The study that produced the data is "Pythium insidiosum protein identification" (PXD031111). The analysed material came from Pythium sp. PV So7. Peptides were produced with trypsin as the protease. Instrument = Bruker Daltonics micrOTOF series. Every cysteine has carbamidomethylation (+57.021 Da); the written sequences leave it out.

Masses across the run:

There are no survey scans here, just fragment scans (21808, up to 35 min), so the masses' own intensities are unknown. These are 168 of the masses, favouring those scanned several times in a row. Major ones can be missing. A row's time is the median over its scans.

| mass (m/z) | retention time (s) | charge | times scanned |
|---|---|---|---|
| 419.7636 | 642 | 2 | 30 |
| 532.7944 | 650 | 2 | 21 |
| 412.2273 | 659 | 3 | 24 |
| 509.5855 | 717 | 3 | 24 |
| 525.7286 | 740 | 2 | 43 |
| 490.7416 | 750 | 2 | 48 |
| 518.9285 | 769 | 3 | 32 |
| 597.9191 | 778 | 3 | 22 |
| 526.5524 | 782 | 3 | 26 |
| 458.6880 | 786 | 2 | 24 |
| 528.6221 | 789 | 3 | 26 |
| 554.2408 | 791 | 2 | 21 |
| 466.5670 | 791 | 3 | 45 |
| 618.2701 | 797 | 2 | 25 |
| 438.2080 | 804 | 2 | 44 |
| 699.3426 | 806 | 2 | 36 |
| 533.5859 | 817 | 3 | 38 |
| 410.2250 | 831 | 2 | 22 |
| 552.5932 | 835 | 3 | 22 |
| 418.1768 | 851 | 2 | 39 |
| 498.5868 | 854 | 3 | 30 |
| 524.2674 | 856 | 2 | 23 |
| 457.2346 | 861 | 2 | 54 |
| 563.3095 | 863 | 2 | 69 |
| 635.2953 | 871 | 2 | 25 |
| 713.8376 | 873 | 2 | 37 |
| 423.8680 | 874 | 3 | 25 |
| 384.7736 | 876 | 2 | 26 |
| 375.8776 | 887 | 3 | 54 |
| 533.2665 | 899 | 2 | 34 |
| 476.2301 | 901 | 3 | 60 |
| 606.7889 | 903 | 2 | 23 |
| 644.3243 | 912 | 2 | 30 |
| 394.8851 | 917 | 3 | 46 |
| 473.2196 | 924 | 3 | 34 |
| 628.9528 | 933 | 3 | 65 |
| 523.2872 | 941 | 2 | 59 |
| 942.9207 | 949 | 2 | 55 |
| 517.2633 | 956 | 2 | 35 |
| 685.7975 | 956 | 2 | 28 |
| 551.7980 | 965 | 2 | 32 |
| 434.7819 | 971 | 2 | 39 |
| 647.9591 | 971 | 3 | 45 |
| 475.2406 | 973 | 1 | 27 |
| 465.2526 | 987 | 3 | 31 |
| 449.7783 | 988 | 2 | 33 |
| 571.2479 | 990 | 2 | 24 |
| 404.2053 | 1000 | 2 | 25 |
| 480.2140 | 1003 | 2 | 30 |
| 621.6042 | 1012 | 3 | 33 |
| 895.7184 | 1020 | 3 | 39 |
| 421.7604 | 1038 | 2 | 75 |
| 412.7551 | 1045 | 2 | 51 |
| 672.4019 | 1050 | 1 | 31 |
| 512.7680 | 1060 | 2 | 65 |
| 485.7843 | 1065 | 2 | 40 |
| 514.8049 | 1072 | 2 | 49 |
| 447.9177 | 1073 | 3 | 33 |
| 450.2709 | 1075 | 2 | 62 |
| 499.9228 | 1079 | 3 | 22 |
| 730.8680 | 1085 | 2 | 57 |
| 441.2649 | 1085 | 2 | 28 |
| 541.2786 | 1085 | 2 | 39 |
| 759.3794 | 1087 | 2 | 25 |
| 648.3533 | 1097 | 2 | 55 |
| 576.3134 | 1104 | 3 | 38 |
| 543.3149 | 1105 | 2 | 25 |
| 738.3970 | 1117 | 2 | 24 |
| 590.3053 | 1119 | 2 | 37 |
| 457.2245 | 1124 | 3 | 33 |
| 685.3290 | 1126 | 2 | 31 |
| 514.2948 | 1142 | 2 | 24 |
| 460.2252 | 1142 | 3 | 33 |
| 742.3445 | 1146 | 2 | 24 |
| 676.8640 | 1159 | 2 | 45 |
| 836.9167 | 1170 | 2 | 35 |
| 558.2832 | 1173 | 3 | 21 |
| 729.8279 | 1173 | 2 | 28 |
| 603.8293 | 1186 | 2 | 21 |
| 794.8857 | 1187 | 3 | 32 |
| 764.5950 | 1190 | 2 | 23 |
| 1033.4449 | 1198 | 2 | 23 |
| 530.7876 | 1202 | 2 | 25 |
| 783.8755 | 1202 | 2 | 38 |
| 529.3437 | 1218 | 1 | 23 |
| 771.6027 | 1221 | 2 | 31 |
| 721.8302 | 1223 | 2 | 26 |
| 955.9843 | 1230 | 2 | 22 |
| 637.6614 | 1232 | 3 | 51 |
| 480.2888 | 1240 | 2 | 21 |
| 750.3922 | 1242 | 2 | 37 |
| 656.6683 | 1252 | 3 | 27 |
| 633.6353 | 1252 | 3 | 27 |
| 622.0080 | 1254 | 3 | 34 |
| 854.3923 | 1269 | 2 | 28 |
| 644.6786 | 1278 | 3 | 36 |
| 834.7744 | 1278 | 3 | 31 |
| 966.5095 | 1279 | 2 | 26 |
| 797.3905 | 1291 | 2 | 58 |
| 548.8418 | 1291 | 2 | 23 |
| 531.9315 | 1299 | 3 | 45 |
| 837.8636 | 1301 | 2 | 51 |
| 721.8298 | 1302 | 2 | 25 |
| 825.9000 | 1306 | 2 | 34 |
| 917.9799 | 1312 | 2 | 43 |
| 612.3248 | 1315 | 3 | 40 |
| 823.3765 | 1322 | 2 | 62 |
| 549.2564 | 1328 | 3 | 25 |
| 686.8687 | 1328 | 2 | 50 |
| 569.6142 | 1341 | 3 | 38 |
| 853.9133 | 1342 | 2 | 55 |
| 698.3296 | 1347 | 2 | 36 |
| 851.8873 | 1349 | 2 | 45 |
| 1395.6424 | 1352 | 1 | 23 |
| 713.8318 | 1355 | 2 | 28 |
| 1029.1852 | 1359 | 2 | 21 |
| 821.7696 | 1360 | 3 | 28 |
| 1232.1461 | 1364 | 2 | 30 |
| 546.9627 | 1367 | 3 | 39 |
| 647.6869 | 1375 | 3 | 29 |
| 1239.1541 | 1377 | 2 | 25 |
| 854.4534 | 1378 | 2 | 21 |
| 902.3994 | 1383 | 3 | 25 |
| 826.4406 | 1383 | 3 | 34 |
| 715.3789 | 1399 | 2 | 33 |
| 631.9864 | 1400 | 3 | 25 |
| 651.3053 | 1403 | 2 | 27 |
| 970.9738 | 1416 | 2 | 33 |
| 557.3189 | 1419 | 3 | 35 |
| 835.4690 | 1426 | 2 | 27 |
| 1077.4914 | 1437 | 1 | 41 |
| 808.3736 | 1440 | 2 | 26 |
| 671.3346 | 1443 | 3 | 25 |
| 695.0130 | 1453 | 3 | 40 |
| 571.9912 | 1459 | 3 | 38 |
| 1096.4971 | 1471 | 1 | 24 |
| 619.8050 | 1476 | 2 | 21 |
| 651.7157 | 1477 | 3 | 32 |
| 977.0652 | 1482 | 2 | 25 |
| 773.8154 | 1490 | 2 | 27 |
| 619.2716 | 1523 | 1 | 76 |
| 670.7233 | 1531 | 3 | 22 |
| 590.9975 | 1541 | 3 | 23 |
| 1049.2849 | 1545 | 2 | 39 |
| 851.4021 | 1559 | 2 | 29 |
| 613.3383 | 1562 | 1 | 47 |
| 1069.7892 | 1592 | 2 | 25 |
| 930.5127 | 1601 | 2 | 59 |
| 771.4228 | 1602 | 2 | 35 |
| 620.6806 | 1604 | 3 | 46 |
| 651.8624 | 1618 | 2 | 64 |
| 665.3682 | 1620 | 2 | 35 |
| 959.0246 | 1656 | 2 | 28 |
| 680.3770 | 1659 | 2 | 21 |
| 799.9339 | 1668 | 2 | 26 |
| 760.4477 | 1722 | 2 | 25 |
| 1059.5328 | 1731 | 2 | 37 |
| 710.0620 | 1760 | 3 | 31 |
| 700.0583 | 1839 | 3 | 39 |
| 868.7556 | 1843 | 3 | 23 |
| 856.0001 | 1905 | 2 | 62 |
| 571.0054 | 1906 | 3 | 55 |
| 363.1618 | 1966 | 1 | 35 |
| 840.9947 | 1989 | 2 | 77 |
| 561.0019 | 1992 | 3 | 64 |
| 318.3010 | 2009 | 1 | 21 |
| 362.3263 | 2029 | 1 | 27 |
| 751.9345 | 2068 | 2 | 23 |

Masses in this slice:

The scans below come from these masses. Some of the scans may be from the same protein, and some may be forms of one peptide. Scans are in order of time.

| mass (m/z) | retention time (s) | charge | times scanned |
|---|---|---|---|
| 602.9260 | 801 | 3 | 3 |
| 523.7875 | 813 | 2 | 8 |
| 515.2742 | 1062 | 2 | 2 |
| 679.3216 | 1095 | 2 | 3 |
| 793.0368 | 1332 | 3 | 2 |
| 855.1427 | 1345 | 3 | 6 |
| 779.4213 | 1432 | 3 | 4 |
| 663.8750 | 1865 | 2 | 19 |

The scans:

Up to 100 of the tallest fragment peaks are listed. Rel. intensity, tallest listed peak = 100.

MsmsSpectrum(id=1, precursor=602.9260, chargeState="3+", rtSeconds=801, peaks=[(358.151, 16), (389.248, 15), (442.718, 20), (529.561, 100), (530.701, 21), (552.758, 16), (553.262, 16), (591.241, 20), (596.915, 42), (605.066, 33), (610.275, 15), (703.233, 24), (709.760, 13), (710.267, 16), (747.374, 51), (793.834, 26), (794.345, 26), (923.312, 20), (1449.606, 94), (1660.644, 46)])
Likeliest peptide: GYHDDN[+0.9840]GYHGWDGGKK
Probability: 0.99
Matched peaks:
ion	m/z
b3	358.151
y4	389.248
y8++	442.718
y14+++	529.561
b9++	530.701
y10++	552.758
y10++ M+1	553.262
precursor-H2O+++	596.915
y11++	610.275
b6	703.233
b12++	709.760
b12++ M+1	710.267
y7	747.374
y14++	793.834
b8	923.312
y13	1449.606
b15	1660.644

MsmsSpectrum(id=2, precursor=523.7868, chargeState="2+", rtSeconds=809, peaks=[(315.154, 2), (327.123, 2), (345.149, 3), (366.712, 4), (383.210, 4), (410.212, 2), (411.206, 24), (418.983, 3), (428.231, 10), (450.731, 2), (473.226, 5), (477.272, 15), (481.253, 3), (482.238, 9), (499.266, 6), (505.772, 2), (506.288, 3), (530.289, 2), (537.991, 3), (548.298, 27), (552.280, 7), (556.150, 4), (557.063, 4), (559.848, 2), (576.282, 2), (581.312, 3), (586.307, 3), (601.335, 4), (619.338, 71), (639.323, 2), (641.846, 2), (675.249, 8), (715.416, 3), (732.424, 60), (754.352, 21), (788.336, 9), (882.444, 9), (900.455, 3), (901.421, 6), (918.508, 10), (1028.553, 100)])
Likeliest peptide: QWLAASDKK
Probability: 0.99
Matched peaks:
ion	m/z
y7++	366.712
b3-H2O	410.212
b3-NH3	411.206
b3	428.231
b8++	450.731
y4	477.272
b4-H2O	481.253
b4-NH3	482.238
b4	499.266
y5-H2O	530.289
y5	548.298
y6-H2O	601.335
y6	619.338
b6-H2O	639.323
y7	732.424
b7-H2O	754.352
b8-H2O	882.444
b8	900.455
y8	918.508

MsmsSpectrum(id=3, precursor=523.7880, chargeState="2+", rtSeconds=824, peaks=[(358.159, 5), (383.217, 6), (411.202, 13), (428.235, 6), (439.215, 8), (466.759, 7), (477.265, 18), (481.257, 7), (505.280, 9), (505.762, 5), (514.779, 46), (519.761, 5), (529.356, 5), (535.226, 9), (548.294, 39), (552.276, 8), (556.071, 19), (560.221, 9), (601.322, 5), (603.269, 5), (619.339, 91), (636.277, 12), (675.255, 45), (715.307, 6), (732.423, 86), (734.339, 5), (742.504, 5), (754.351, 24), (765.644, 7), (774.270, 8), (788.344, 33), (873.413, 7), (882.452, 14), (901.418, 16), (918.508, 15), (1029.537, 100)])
Same precursor as scan 2 and at about the same time. Shared peaks include scan 2's b3, y4, y5, y6, y7 and y8.
Likeliest peptide: QWLAASDKK
Probability: 0.99
Matched peaks:
ion	m/z
b3-NH3	411.202
b3	428.235
y4	477.265
b4-H2O	481.257
precursor-H2O++	514.779
y5	548.294
y6-H2O	601.322
y6	619.339
y7	732.423
b7-H2O	754.351
b8-H2O	882.452
y8	918.508

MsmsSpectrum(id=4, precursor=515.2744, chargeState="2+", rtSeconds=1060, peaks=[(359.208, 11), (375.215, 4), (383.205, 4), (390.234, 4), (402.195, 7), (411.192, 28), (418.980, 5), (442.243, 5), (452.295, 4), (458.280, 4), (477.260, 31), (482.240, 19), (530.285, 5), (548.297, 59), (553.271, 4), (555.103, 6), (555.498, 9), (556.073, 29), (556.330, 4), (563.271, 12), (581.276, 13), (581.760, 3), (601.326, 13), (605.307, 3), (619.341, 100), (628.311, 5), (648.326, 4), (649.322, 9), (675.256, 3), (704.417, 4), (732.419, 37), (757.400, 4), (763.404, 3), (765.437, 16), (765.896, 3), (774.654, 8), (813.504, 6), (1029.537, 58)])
Relative to scan 2, this peptide measures about 17.02 Da lighter. Shared peaks include that scan's y4, y5, y6 and y7. Shifted by that mass: that scan's b4 to 482.240.
Likeliest peptide: [-17.0265]-QWLAASDKK
Probability: 0.99
Matched peaks:
ion	m/z
a3	383.205
y3	390.234
ASDK internal	402.195
b3	411.192
WLAA internal	442.243
y4	477.260
b4	482.240
y5-H2O	530.285
y5	548.297
b5	553.271
y6-H2O	601.326
y6	619.341
y7	732.419

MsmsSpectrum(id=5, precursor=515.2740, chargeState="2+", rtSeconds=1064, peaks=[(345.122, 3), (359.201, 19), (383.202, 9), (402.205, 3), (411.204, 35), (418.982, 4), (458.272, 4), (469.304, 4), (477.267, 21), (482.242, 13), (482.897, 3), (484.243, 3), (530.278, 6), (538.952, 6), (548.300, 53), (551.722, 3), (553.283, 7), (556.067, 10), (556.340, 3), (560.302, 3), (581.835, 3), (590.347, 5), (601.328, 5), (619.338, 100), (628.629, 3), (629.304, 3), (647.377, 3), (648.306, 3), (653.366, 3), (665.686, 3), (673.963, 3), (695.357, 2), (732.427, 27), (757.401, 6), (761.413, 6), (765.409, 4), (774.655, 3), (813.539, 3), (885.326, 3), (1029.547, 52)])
The same precursor as scan 4 and at about the same time. Recurring here: that scan's b4, b5, y4, y5, y6 and y7.
Likeliest peptide: [-17.0265]-QWLAASDKK
Probability: 0.99
Matched peaks:
ion	m/z
a3	383.202
b3	411.204
y4	477.267
b4	482.242
y5	548.300
b5	553.283
y6-H2O	601.328
y6	619.338
y7	732.427

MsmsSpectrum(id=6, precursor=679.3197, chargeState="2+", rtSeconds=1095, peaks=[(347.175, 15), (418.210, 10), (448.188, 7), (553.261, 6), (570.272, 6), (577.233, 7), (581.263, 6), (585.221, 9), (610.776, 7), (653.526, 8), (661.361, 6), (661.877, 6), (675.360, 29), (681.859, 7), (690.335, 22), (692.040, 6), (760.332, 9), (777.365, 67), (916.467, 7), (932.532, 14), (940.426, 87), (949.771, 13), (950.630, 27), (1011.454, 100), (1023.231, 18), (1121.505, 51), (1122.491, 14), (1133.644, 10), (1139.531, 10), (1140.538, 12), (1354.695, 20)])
Likeliest peptide: FAQAYSLEDADK
Probability: 0.90
Matched peaks:
ion	m/z
b3	347.175
b4	418.210
y10++	570.272
b5	581.263
y6	690.335
y7-NH3	760.332
y7	777.365
y8	940.426
y9	1011.454
y10-H2O	1121.505
y10-NH3	1122.491
y10	1139.531
y10 M+1	1140.538

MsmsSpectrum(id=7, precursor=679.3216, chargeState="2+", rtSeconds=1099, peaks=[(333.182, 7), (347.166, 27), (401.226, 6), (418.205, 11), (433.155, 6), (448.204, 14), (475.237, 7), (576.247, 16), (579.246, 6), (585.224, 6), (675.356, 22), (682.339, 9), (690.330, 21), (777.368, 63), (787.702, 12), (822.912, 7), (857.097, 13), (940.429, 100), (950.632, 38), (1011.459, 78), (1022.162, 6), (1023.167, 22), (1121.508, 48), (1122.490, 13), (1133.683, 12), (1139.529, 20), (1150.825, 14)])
Same precursor as scan 6 and at about the same time. Recurring here: that scan's b3, b4, y6, y7, y8, y9 and y10.
Likeliest peptide: FAQAYSLEDADK
Probability: 0.99
Matched peaks:
ion	m/z
y3	333.182
b3	347.166
b4	418.205
y4	448.204
y6	690.330
y7	777.368
y8	940.429
y9	1011.459
y10-H2O	1121.508
y10-NH3	1122.490
y10	1139.529

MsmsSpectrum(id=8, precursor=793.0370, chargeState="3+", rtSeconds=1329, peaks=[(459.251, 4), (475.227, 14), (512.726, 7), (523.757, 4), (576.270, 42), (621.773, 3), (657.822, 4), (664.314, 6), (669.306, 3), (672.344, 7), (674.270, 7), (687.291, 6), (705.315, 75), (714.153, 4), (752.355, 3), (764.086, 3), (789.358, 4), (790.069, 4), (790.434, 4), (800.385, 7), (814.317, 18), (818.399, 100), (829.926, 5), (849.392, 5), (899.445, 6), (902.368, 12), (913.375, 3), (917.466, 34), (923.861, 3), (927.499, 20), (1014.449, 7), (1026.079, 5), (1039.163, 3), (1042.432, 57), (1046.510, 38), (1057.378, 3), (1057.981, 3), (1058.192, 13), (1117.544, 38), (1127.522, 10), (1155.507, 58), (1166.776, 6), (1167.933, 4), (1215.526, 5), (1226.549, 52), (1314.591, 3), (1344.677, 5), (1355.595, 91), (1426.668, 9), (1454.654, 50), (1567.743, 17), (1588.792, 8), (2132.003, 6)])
Likeliest peptide: GM[+15.9949]GPVGGCGELDIAEVIETNDAR selected as M+1
Probability: 0.85
Matched peaks:
ion	m/z
y4	475.227
y9++	523.757
y5	576.270
y6	705.315
y7-H2O	800.385
y7	818.399
y8	917.466
y9	1046.510
y10	1117.544

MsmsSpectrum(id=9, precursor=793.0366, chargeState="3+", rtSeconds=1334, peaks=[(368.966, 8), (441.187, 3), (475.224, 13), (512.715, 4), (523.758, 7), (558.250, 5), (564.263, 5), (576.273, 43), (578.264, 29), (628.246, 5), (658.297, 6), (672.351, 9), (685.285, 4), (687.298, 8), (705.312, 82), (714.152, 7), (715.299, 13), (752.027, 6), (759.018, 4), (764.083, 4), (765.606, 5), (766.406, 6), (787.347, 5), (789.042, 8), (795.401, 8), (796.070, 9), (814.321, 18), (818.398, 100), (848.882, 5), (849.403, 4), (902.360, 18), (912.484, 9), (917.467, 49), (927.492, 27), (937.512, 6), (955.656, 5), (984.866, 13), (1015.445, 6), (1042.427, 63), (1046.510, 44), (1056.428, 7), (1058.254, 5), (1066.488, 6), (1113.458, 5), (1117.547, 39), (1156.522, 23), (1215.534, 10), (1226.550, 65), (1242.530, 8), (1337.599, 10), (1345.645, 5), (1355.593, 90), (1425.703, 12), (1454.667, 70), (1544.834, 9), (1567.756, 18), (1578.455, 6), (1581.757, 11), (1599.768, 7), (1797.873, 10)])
Likeliest peptide: GM[+15.9949]GPVGGCGELDIAEVIETNDAR selected as M+1
Probability: 0.85
Matched peaks:
ion	m/z
y4	475.224
y9++	523.758
y5	576.273
y6-H2O	687.298
y6	705.312
y7	818.398
y8	917.467
y9	1046.510
y10	1117.547
y12	1345.645

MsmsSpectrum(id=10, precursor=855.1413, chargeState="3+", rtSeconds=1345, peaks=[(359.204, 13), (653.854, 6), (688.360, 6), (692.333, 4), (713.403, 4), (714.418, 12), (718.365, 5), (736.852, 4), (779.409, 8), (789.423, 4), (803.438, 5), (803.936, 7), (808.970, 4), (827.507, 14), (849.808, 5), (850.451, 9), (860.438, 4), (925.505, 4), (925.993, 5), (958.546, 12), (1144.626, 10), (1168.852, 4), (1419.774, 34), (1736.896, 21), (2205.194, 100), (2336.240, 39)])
Likeliest peptide: VKMPAGSKPNQPAIWMLNAQILR
Probability: 0.90
Matched peaks:
ion	m/z
b3	359.204
b13++	653.854
y12++	713.403
y6	714.418
b15++	803.438
b15++ M+1	803.936
y7	827.507
b16-NH3++	860.438
y8	958.546
y9	1144.626
b14	1419.774
b16	1736.896
y20	2205.194
y21	2336.240

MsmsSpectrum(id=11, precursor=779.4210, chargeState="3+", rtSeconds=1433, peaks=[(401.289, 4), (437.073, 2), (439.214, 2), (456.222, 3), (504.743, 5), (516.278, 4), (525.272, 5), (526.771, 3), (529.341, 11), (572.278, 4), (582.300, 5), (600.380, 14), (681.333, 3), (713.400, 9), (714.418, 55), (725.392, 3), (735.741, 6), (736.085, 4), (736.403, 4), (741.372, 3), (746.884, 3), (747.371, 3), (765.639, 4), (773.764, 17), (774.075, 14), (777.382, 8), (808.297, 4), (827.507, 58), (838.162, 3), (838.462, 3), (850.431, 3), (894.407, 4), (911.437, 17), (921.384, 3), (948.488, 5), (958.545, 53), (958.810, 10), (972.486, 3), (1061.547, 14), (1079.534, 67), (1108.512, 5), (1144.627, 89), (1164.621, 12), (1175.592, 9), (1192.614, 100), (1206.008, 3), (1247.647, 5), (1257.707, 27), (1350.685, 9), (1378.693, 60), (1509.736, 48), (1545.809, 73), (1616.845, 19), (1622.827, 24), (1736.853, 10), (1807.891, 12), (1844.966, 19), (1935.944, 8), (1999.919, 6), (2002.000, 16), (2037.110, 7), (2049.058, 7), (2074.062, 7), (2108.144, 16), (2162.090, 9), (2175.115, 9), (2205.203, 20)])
Against scan 10, the neutral mass is about 227.16 Da lighter. Recurring here: scan 10's y6, y7, y8, y9, y12++ and y20. Shifted by that mass: scan 10's b14 to 1192.614 (b12 here), b16 to 1509.736 (b14 here).
Likeliest peptide: MPAGSKPNQPAIWMLNAQILR
Probability: 0.99
Matched peaks:
ion	m/z
y3	401.289
b9++	456.222
b10++	504.743
y4	529.341
b6	572.278
y5	600.380
b13-NH3++	681.333
y12++	713.400
y6	714.418
y7	827.507
b9-NH3	894.407
b9	911.437
y8	958.545
b11	1079.534
y9	1144.627
a12	1164.621
b12-NH3	1175.592
b12	1192.614
y10	1257.707
a13	1350.685
b13	1378.693
b14	1509.736
b15	1622.827
b16	1736.853
b17	1807.891
b18	1935.944
y18	2037.110
b19	2049.058
y19	2108.144
b20	2162.090
y20	2205.203

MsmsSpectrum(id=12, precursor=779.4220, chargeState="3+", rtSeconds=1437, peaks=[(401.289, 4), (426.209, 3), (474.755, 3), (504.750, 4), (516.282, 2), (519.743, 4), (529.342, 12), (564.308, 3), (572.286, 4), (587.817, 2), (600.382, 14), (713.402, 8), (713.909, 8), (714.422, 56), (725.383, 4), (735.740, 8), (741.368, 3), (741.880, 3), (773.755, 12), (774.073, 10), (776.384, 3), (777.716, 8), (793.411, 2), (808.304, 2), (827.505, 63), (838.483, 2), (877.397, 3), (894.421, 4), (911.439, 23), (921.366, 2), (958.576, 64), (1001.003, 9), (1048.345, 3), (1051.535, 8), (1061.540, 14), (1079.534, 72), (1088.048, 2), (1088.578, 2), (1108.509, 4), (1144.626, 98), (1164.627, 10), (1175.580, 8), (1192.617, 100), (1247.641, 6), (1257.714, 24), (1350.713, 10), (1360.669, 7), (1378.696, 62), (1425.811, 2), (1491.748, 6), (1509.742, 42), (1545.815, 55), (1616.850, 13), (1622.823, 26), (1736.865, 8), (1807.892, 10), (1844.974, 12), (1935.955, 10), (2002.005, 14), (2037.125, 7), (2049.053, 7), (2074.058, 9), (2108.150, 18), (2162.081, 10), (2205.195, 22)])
The same precursor as scan 11 and at about the same time. The peaks in common include scan 11's y6, y7, y9, y10, y12++, y18, y19 and y20.
Likeliest peptide: MPAGSKPNQPAIWMLNAQILR
Probability: 0.99
Matched peaks:
ion	m/z
y3	401.289
b10++	504.750
y4	529.342
y9-NH3++	564.308
b6	572.286
b12-H2O++	587.817
y5	600.382
y12++	713.402
y12++ M+1	713.909
y6	714.422
y20+++	735.740
precursor-NH3+++	773.755
y7	827.505
b9-NH3	894.421
b9	911.439
a11	1051.535
b11-H2O	1061.540
b11	1079.534
y9	1144.626
a12	1164.627
b12-NH3	1175.580
b12	1192.617
y10	1257.714
b13-H2O	1360.669
b13	1378.696
y12	1425.811
b14-H2O	1491.748
b14	1509.742
b15	1622.823
b16	1736.865
b17	1807.892
b18	1935.955
y18	2037.125
b19	2049.053
y19	2108.150
y20	2205.195

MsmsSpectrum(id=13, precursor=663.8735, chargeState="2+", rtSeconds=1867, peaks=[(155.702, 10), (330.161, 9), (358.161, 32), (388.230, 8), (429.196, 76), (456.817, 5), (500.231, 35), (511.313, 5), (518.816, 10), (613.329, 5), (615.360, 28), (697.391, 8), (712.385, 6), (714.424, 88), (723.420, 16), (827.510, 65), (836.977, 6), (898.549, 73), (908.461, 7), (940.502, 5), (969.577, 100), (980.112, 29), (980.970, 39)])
Likeliest peptide: [+42.0106]-SDIAAIVNLVNR
Probability: 0.99
Matched peaks:
ion	m/z
a3	330.161
b3	358.161
y3	388.230
b4	429.196
b5	500.231
b6	613.329
y5	615.360
y6-NH3	697.391
b7	712.385
y6	714.424
y7	827.510
y8	898.549
y9	969.577

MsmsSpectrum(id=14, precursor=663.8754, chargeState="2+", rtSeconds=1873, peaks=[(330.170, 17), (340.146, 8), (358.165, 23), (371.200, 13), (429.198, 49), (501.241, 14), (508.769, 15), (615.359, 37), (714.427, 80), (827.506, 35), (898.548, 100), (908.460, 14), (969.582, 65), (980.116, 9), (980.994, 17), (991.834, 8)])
The same precursor as scan 13 and at about the same time. The peaks in common include that scan's b3, b4, y5, y6, y7, y8 and y9.
Likeliest peptide: [+42.0106]-SDIAAIVNLVNR
Probability: 0.90
Matched peaks:
ion	m/z
a3	330.170
b3-H2O	340.146
b3	358.165
y3-NH3	371.200
b4	429.198
y5	615.359
y6	714.427
y7	827.506
y8	898.548
y9	969.582

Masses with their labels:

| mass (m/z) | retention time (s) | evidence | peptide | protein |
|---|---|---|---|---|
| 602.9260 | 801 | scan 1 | GYHDDN[+0.9840]GYHGWDGGKK | glucan endo-1,3-beta-D-glucosidase (A0AAD5Q6S5) |
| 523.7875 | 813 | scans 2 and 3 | QWLAASDKK | glucan endo-1,3-beta-D-glucosidase (A0AAD5Q6S5) |
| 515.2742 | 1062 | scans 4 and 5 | [-17.0265]-QWLAASDKK | glucan endo-1,3-beta-D-glucosidase (A0AAD5Q6S5) |
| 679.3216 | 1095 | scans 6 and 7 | FAQAYSLEDADK | SnoaL-like domain-containing protein (A0AAD5MAM6) |
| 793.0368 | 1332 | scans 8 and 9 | GM[+15.9949]GPVGGCGELDIAEVIETNDAR selected as M+1 | glucan endo-1,3-beta-D-glucosidase (A0AAD5Q6S5) |
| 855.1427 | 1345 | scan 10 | VKMPAGSKPNQPAIWMLNAQILR | glucan endo-1,3-beta-D-glucosidase (A0AAD5Q6S5) |
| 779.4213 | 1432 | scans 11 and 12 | MPAGSKPNQPAIWMLNAQILR | glucan endo-1,3-beta-D-glucosidase (A0AAD5Q6S5) |
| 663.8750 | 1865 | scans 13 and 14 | [+42.0106]-SDIAAIVNLVNR | SnoaL-like domain-containing protein (A0AAD5MAM6) |

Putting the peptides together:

- Scans 1, 2, 3, 4, 5, 8, 9, 10, 11 and 12: 5 peptides of glucan endo-1,3-beta-D-glucosidase (P43SY_006337, A0AAD5Q6S5, Pythium insidiosum). These scans cover residues 417-432, 438-460, 470-492 and 560-568 of its 570 residues.
- Scans 6, 7, 13 and 14: 2 peptides of SnoaL-like domain-containing protein (P43SY_002119, A0AAD5MAM6, Pythium insidiosum). These scans cover residues 2-25 of its 152 residues.